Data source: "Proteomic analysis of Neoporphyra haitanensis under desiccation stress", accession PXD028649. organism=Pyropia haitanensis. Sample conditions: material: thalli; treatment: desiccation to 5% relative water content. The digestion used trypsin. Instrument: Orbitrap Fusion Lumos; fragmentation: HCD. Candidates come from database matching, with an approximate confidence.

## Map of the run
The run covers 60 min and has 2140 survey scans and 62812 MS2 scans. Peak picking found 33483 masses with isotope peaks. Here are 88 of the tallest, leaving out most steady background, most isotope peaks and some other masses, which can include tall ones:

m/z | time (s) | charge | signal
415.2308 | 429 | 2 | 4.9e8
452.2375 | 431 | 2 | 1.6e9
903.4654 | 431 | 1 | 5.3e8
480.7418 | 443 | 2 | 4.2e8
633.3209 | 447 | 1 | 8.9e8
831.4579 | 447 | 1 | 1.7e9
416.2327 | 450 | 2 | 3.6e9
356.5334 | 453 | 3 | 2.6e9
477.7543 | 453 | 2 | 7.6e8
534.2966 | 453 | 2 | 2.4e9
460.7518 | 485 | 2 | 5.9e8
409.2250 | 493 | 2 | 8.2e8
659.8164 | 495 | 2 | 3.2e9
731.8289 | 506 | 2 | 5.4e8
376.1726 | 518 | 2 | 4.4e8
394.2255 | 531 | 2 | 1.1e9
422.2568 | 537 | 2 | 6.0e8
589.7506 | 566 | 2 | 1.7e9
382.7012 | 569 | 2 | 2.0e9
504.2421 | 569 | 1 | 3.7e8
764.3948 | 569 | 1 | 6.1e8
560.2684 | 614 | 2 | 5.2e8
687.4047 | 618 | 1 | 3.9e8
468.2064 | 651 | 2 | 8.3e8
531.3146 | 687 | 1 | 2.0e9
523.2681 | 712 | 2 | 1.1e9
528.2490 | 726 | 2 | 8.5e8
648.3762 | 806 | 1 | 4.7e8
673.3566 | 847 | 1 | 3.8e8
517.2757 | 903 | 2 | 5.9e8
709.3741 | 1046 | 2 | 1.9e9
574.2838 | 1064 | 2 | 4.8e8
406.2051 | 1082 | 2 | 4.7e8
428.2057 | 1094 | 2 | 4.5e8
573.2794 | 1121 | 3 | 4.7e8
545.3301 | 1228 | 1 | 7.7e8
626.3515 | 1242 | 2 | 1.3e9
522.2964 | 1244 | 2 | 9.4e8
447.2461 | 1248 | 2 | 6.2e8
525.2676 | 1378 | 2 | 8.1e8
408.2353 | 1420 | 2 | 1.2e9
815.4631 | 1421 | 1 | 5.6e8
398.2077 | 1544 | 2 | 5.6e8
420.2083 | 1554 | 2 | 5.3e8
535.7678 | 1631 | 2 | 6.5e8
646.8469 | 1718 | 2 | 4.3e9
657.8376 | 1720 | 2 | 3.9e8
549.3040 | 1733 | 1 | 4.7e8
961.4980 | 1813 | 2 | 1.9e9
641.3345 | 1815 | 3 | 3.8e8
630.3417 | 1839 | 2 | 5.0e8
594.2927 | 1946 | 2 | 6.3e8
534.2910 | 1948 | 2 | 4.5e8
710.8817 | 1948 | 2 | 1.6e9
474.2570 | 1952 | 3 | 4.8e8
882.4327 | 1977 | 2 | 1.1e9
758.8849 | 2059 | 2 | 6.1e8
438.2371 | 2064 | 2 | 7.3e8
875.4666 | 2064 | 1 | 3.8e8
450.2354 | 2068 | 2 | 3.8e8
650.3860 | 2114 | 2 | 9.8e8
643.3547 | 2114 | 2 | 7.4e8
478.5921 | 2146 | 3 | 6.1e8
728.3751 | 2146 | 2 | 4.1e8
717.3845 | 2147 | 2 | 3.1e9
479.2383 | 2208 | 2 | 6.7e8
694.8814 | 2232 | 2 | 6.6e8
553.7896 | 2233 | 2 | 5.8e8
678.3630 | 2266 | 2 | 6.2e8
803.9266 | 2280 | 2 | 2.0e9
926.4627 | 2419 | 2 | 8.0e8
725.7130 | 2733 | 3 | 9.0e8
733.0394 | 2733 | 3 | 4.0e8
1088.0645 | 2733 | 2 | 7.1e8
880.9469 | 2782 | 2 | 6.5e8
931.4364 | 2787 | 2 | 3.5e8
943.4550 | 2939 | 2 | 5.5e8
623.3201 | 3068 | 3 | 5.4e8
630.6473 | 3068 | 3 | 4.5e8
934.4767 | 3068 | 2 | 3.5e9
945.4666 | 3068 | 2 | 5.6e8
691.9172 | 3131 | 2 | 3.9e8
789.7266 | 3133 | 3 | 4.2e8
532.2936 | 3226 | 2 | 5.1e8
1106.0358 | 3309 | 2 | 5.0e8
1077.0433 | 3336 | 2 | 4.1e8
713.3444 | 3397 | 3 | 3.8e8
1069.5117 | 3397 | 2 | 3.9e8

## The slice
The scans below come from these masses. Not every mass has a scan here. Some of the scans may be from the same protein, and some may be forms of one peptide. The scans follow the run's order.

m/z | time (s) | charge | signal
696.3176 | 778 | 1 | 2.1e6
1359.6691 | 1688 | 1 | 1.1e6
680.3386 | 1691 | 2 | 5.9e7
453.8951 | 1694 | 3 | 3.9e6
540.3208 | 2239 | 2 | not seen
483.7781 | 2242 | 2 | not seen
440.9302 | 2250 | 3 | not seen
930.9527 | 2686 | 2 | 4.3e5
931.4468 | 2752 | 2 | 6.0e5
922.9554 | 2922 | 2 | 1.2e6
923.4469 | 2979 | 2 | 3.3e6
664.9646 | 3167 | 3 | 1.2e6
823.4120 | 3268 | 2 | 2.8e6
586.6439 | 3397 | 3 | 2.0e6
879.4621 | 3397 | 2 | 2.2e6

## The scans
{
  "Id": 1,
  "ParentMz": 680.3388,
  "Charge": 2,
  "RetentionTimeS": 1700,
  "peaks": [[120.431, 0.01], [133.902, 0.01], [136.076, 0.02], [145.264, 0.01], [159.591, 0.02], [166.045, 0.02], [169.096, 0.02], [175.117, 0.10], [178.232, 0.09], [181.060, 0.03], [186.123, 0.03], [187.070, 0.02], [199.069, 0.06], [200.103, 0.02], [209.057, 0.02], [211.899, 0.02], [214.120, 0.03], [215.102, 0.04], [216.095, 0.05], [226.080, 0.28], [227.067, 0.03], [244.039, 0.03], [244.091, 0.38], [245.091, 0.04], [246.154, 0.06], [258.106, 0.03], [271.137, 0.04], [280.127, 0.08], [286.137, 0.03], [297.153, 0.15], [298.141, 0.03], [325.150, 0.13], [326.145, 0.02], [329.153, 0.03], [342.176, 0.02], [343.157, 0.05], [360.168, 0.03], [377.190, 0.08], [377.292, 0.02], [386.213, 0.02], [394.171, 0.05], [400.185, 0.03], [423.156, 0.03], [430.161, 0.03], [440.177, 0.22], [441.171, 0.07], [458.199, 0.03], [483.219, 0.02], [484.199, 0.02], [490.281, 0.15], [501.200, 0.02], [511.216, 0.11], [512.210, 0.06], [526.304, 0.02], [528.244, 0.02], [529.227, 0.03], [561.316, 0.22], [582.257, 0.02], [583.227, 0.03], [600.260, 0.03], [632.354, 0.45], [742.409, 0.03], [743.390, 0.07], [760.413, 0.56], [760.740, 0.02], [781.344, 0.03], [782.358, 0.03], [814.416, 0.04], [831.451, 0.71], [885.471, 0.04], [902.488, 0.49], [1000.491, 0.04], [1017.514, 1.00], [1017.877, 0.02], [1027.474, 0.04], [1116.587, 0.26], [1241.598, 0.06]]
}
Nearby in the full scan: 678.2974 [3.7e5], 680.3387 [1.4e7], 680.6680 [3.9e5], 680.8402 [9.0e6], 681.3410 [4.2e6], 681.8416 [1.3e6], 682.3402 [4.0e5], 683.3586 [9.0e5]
Top hit: GDAVDAAWGTQIR, probable
Fragment matches:
mz,ion
1017.514,y9
831.451,y7
760.413,y6
902.488,y8
244.091,b3
226.080,b3-18
1116.587,y10
440.177,b5-18
325.150,b4-18
511.216,b6-18
175.117,y1
743.390,y6-17
343.157,b4
216.095,a3
215.102,int. VD
885.471,y8-17
1000.491,y9-17
814.416,y7-17
742.409,y6-18
529.227,b6
600.260,b7
582.257,b7-18
187.070,int. DA

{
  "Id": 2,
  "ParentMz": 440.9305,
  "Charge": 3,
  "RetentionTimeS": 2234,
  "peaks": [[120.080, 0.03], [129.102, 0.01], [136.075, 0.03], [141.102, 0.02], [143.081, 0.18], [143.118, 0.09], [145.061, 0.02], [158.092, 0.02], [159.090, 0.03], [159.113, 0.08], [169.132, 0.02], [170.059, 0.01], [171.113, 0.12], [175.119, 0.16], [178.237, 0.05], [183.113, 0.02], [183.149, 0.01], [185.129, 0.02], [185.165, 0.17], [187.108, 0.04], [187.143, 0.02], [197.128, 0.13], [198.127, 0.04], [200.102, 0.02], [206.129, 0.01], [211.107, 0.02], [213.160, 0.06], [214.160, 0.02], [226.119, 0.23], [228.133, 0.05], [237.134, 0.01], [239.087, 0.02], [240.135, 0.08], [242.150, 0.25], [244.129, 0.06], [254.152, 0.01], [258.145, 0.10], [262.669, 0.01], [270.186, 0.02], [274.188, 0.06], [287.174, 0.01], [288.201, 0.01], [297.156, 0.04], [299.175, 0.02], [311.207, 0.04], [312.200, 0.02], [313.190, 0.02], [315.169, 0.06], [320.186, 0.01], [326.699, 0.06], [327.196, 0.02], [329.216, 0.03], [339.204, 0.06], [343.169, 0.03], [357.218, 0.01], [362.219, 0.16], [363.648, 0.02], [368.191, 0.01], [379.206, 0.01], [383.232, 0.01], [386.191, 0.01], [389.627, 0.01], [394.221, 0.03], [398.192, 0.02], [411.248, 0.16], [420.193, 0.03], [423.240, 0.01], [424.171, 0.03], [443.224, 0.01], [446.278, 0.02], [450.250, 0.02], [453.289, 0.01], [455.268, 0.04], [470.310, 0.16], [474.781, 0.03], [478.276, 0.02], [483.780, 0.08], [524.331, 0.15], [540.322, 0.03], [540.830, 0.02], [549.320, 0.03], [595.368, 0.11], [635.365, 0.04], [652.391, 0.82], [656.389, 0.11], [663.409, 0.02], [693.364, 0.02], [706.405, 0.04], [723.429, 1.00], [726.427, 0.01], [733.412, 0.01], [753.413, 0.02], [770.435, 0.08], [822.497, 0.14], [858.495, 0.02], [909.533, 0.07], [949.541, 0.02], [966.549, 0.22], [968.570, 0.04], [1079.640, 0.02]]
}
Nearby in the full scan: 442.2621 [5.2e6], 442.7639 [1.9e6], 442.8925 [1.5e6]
Top hit: AAVLGSVAGALHVR, secure
Fragment matches:
mz,ion
723.429,y7
652.391,y6
242.150,b3
226.119,int. GSV-18
966.549,y10
143.081,b2
185.165,int. VL-28
175.119,y1
411.248,y3
362.219,y7(2+)
524.331,y4
822.497,y8
171.113,int. AV
595.368,y5
258.145,int. LGS
143.118,int. AV-28
159.113,int. SV-28
240.135,int. LGS-18
483.780,y10(2+)
909.533,y9
213.160,int. VL
274.188,y2
326.699,y6(2+)
315.169,int. GSVA
244.129,int. GSV
228.133,int. VAG
635.365,y6-17
187.108,int. SV
706.405,y7-17
455.268,y9(2+)
394.221,y3-17
540.322,y11(2+)
158.092,y1-17
145.061,int. GS
185.129,int. AL
200.102,int. AGA
1079.640,y11
313.190,int. AGAL
299.175,int. VAGA
237.134,int. HV
206.129,y3(2+)
262.669,y4(2+)

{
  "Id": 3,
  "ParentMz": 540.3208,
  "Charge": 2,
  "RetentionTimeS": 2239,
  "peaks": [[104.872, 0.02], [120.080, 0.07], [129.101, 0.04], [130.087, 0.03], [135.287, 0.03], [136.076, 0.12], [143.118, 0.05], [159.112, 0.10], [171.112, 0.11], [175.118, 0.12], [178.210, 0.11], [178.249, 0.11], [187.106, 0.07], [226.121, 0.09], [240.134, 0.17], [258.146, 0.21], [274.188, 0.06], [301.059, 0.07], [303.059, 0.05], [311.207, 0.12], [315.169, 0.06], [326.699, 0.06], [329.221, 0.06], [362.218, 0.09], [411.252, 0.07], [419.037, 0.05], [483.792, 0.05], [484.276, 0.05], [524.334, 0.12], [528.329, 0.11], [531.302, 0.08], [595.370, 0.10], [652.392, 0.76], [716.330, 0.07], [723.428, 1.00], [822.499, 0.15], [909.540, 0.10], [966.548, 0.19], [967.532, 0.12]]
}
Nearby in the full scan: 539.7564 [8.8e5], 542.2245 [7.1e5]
Relative to scan 2, this peptide measures about 241.14 Da lighter. Shared peaks include that scan's y5, y6, y6(2+), y7, y7(2+), y8, y9 and y10.
Top hit: LGSVAGALHVR, secure
Fragment matches:
mz,ion
723.428,y7
652.392,y6
258.146,b3
966.548,y10
240.134,b3-18
822.499,y8
524.334,y4
175.118,y1
171.112,b2
595.370,y5
909.540,y9
362.218,y7(2+)
411.252,y3
315.169,int. GSVA
274.188,y2
326.699,y6(2+)
143.118,a2

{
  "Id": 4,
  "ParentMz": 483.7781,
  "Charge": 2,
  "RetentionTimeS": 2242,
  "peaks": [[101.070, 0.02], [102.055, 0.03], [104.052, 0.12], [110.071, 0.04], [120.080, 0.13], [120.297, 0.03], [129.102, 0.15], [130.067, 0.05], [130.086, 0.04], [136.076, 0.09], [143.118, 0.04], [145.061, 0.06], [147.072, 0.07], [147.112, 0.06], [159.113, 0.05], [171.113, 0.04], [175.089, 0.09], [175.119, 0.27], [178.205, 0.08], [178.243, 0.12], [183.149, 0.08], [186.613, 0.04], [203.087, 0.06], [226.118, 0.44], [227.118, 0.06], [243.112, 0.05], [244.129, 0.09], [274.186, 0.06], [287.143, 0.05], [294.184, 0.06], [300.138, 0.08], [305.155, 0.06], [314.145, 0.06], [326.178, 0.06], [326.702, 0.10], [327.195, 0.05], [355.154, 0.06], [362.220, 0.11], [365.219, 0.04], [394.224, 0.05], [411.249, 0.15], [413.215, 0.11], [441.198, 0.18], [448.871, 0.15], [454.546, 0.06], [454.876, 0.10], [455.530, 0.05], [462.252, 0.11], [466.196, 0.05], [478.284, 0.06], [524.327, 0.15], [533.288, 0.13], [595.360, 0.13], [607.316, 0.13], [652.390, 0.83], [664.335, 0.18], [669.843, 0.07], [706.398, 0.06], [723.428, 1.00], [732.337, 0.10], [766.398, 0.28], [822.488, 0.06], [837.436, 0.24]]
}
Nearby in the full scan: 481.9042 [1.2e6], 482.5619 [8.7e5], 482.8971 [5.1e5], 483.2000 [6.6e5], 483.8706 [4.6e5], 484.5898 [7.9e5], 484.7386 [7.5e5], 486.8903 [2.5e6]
Compared with scan 3, the neutral mass is about 113.09 Da lighter. Recurring here: that scan's y3, y4, y5, y6, y6(2+), y7, y7(2+) and y8. Shifted by that mass: that scan's b3 to 145.061 (b2 here).
Top hit: GSVAGALHVR, secure
Fragment matches:
mz,ion
723.428,y7
652.390,y6
226.118,b3-18
175.119,y1
524.327,y4
411.249,y3
595.360,y5
362.220,y7(2+)
326.702,y6(2+)
244.129,b3
274.186,y2
822.488,y8
706.398,y7-17
145.061,b2
394.224,y3-17
171.113,int. VA
143.118,int. VA-28
110.071,H immonium

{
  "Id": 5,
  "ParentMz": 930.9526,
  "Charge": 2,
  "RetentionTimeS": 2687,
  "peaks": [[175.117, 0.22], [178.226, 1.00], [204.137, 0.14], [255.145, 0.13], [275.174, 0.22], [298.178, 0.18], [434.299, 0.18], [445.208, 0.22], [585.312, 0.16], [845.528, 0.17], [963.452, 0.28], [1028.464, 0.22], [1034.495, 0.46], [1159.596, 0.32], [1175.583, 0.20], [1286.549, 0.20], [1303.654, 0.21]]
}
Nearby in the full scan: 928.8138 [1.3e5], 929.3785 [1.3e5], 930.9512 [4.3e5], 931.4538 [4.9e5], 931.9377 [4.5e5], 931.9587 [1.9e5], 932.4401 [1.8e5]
Top hit: SPIM[Oxidation]IQFSNGGGAFYAGK, probable
Fragment matches:
mz,ion
1034.495,b9
275.174,y3
445.208,b4
1028.464,y11
298.178,b3
585.312,y5
204.137,y2

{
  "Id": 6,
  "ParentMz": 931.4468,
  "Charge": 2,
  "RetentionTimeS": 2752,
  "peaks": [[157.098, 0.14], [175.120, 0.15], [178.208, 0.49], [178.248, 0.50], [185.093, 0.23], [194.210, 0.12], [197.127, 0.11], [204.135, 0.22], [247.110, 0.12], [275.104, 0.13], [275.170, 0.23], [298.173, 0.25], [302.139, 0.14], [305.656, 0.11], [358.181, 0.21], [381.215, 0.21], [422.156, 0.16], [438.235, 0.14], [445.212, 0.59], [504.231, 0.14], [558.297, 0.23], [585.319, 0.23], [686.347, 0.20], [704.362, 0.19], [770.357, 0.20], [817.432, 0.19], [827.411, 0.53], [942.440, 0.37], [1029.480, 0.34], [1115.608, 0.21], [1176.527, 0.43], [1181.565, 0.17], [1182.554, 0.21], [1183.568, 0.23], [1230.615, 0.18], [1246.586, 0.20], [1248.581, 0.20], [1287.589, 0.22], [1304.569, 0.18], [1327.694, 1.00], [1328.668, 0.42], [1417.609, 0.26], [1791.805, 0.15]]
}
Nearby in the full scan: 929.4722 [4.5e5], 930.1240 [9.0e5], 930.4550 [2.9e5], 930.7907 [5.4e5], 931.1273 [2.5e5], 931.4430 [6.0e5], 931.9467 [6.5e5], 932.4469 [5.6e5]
Relative to scan 5, this peptide measures about 0.99 Da heavier. Shared peaks include that scan's b3, b4, y2 and y3.
Top hit: SPIM[Oxidation]IQFSN[Deamidated]GGGAFYAGK, secure
Fragment matches:
mz,ion
445.212,b4
827.411,y9
1176.527,y12
942.440,y10
1029.480,y11
298.173,b3
275.170,y3
185.093,b2
558.297,b5
204.135,y2
1287.589,y13-17
381.215,b4-64
358.181,int. PIM[Oxidation]
686.347,b6
1304.569,y13
438.235,y4
157.098,a2

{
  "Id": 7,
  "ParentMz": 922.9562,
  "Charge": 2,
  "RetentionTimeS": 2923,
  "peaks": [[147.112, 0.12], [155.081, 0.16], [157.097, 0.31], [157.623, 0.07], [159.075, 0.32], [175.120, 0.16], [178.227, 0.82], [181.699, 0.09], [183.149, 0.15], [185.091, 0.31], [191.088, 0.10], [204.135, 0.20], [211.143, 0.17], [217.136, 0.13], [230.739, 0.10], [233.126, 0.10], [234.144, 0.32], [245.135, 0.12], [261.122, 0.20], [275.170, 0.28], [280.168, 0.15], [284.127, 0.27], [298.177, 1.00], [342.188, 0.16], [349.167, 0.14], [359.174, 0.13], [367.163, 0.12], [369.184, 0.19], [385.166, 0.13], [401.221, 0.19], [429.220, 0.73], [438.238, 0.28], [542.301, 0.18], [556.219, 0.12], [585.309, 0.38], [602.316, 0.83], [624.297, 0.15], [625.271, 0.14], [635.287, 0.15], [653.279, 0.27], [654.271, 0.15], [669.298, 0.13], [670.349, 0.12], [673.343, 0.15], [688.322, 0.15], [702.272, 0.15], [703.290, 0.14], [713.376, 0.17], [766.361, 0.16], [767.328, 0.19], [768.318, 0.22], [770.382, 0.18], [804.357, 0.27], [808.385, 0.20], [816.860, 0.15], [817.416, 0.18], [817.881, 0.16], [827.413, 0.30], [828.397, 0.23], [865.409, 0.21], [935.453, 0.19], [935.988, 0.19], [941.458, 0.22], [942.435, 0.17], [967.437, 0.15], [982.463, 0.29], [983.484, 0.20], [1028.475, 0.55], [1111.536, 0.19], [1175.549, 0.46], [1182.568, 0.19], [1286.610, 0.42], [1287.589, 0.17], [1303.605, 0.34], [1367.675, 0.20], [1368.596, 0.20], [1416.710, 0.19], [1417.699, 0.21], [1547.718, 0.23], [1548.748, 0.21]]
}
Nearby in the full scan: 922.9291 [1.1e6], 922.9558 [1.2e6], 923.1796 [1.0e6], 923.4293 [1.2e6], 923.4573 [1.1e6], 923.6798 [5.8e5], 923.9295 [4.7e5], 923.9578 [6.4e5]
Relative to scan 5, the neutral mass is about 15.99 Da lighter. The peaks in common include that scan's b3, y2, y3, y5 and y11. Shifted by that mass: that scan's b4 to 429.220.
Top hit: SPIMIQFSNGGGAFYAGK, secure
Fragment matches:
mz,ion
298.177,b3
429.220,b4
1028.475,y11
1175.549,y12
585.309,y5
1303.605,y13
157.097,a2
185.091,b2
827.413,y9
438.238,y4
275.170,y3
1547.718,y15
941.458,y10
204.135,y2
401.221,a4
1416.710,y14
542.301,b5
817.416,b7
770.382,y8
713.376,y7
342.188,int. PIM
280.168,b3-18
670.349,b6
147.112,y1

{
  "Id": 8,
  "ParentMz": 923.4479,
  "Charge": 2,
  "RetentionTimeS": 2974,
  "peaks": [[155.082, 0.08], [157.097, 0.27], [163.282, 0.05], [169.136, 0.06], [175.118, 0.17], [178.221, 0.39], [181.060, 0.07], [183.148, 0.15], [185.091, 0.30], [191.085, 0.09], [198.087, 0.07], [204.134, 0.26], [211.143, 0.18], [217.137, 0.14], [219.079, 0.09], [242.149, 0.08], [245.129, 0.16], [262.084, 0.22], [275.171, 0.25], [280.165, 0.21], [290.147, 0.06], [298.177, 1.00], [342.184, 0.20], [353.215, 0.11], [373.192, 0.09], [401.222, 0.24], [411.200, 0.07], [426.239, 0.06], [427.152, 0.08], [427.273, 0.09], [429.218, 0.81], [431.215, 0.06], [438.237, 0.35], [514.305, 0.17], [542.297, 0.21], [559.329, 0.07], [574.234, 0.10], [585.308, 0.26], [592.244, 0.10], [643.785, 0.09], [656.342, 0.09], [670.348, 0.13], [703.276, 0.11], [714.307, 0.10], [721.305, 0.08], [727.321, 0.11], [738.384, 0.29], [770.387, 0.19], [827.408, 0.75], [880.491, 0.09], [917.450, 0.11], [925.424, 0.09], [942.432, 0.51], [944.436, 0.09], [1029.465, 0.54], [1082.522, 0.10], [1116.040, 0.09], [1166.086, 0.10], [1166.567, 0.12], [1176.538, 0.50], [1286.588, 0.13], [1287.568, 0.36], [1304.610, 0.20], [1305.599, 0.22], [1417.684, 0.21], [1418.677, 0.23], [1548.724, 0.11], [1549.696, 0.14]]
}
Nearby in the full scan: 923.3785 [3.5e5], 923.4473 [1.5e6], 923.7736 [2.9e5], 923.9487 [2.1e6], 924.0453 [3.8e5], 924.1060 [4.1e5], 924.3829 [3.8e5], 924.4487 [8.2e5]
Relative to scan 7, the neutral mass is about 0.98 Da heavier. Shared peaks include that scan's b5, b6, y2, y3, y4, y5, y8 and y9. Shifted by that mass: scan 7's y10 to 942.432, y11 to 1029.465, y12 to 1176.538, y13 to 1304.610, y14 to 1417.684.
Top hit: SPIMIQFSN[Deamidated]GGGAFYAGK, secure
Fragment matches:
mz,ion
298.177,b3
429.218,b4
827.408,y9
1029.465,y11
942.432,y10
1176.538,y12
1287.568,y13-17
438.237,y4
185.091,b2
157.097,a2
585.308,y5
204.134,y2
275.171,y3
401.222,a4
1418.677,y14 iso1
542.297,b5
280.165,b3-18
1417.684,y14
1304.610,y13
342.184,int. PIM
770.387,y8
211.143,int. PI
514.305,a5
183.148,int. PI-28
670.348,b6
1286.588,y13-18
1548.724,y15
373.192,int. MIQ
656.342,y6
643.785,y13-18(2+)
242.149,int. IQ
411.200,b4-18

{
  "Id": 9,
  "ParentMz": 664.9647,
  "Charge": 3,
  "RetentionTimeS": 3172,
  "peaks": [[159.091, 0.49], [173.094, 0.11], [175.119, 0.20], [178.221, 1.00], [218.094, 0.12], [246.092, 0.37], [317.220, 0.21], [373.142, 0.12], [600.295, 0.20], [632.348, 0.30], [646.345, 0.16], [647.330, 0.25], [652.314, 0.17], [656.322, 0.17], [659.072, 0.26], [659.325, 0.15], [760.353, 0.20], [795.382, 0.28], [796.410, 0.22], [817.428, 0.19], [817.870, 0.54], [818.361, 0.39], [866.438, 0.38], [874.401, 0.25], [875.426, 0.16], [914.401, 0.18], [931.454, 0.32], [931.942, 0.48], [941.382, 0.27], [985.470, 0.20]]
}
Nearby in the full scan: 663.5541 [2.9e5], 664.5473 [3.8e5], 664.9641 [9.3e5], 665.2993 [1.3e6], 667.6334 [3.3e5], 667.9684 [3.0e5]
Top hit: MNIDTDTQWAYWEGIK with a sodium ion in place of a proton (+21.982 Da); the site is not settled, uncertain
Fragment matches:
mz,ion
817.870,y13(2+)
159.091,W immonium
866.438,y7
246.092,b2
632.348,y5
941.382,b8
874.401,y14(2+)
317.220,y3
760.353,y12(2+)
218.094,a2

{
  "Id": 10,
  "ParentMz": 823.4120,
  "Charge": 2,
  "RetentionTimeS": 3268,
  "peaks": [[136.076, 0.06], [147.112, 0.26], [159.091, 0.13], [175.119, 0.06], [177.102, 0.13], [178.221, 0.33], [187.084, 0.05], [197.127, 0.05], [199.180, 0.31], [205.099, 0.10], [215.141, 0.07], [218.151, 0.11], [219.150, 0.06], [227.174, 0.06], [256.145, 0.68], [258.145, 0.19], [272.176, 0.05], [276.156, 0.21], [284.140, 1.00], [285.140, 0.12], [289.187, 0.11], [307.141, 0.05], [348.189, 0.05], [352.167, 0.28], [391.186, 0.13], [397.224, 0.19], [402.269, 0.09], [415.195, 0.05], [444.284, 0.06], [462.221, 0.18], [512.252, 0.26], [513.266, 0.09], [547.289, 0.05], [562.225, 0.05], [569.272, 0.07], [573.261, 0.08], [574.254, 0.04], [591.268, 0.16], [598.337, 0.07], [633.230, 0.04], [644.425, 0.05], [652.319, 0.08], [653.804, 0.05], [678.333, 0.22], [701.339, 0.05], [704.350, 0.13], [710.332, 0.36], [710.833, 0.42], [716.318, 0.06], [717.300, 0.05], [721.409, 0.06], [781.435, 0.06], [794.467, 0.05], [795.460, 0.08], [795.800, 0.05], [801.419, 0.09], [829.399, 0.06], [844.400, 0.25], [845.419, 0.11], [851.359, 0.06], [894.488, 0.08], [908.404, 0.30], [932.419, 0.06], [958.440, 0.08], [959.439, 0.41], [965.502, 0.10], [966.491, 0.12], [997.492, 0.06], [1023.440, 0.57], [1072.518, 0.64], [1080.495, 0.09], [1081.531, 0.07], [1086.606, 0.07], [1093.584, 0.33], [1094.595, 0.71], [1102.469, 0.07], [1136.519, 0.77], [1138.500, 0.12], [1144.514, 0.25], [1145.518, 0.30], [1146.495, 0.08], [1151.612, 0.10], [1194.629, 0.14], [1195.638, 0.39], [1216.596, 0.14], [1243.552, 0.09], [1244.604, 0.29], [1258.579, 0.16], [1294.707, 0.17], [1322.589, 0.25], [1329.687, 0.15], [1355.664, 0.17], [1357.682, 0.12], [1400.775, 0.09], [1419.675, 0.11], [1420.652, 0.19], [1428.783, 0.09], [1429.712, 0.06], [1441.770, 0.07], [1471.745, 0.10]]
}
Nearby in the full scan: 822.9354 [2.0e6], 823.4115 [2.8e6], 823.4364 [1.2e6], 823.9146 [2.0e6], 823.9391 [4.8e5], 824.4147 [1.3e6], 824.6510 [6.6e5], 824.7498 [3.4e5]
Top hit: LLPWLDGM[Oxidation]LEADEK, secure
Fragment matches:
mz,ion
1136.519,y10
1072.518,y10-64
1023.440,y9
710.833,y12(2+) iso1
959.439,y9-64
710.332,y12(2+)
199.180,a2
908.404,y8
512.252,int. PWLD
147.112,y1
1322.589,y11
678.333,y12-64(2+)
276.156,y2
258.145,y2-18
397.224,int. LPW
462.221,y4
591.268,y5
704.350,y6
159.091,W immonium
391.186,y3
573.261,y5-18
569.272,int. PWLDG
227.174,b2

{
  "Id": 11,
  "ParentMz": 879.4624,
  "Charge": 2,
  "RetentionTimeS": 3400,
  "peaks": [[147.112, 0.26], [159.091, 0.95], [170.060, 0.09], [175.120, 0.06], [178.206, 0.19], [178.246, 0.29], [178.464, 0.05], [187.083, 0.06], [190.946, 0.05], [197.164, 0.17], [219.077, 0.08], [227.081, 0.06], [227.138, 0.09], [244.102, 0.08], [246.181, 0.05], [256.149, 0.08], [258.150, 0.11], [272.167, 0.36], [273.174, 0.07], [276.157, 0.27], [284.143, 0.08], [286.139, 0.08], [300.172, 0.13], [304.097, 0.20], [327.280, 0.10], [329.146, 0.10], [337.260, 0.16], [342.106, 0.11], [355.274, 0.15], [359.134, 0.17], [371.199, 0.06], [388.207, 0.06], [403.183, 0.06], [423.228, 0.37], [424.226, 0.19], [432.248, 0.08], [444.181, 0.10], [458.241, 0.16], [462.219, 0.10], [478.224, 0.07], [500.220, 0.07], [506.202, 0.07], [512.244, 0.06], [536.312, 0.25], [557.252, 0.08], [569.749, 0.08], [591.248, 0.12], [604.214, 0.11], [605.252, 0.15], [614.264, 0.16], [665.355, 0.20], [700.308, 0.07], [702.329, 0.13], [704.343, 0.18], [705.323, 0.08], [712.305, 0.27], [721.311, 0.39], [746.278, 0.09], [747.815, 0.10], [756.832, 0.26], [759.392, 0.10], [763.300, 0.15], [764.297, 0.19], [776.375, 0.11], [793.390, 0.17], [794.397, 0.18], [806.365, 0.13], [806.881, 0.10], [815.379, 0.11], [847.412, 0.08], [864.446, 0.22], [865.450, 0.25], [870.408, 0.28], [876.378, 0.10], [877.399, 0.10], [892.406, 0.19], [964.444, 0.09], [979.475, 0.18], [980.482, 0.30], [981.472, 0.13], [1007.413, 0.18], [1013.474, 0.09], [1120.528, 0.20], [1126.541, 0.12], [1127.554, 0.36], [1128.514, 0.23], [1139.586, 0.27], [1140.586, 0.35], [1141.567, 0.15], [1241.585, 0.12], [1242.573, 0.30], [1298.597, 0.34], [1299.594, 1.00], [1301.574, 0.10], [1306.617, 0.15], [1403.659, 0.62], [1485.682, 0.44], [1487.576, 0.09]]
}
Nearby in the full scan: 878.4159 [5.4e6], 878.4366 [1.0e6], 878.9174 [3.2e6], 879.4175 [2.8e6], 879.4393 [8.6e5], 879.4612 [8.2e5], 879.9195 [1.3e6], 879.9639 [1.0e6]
Against scan 10, the neutral mass is about 112.10 Da heavier. Recurring here: scan 10's y1, y2, y4 and y6.
Top hit: KLLPWLDGMLEADEK, secure
Fragment matches:
mz,ion
159.091,W immonium
1403.659,y12
276.157,y2
147.112,y1
1120.528,y10
304.097,int. DGM
892.406,y8
704.343,y6
337.260,b3-18
355.274,b3
1306.617,y11
702.329,y12(2+)
258.150,y2-18
462.219,y4
327.280,a3
286.139,int. LDG
Apparently also in the isolation window: SAIWGDFDAQEIFEK, charge 2, m/z 878.42; its peaks: y3 423.228, b4 458.241, y4 536.312, y5 665.355, y7 864.446, y8 979.475, y9 1126.541, y11 1298.597

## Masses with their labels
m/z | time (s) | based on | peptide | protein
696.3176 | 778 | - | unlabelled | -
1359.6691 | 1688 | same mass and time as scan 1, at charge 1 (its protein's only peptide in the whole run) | GDAVDAAWGTQIR | Uncharacterized protein (A0ACC3CEN4) (rests on one peptide)
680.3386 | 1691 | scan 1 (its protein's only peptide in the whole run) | GDAVDAAWGTQIR | Uncharacterized protein (A0ACC3CEN4) (rests on one peptide)
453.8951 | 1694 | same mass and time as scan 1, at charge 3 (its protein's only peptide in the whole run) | GDAVDAAWGTQIR | Uncharacterized protein (A0ACC3CEN4) (rests on one peptide)
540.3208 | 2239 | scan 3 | LGSVAGALHVR | Uncharacterized protein (A0ACC3BUR7)
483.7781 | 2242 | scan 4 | GSVAGALHVR | Uncharacterized protein (A0ACC3BUR7)
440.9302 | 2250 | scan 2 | AAVLGSVAGALHVR | Uncharacterized protein (A0ACC3BUR7)
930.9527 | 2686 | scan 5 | SPIM[Oxidation]IQFSNGGGAFYAGK | Uncharacterized protein (A0ACC3BUR7)
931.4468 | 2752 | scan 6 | SPIM[Oxidation]IQFSN[Deamidated]GGGAFYAGK | Uncharacterized protein (A0ACC3BUR7)
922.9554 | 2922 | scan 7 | SPIMIQFSNGGGAFYAGK | Uncharacterized protein (A0ACC3BUR7)
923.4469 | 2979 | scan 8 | SPIMIQFSN[Deamidated]GGGAFYAGK | Uncharacterized protein (A0ACC3BUR7)
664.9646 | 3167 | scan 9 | MNIDTDTQWAYWEGIK, carrying a sodium ion in place of a proton (+21.982 Da) at an undetermined site (only a guess) | Uncharacterized protein (A0ACC3BUR7), if the peptide is right
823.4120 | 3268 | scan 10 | LLPWLDGM[Oxidation]LEADEK | Uncharacterized protein (A0ACC3BUR7)
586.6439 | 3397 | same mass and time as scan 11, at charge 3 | KLLPWLDGMLEADEK | Uncharacterized protein (A0ACC3BUR7)
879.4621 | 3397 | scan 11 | KLLPWLDGMLEADEK | Uncharacterized protein (A0ACC3BUR7)

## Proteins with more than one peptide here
- Scans 2, 3, 4, 5, 6, 7, 8, 10 and 11: 6 peptides of Uncharacterized protein (I4F81_004361, A0ACC3BUR7, Pyropia yezoensis). These scans cover residues 54-71, 80-93 and 113-127 of its 358 residues. Scan 9 may belong here too.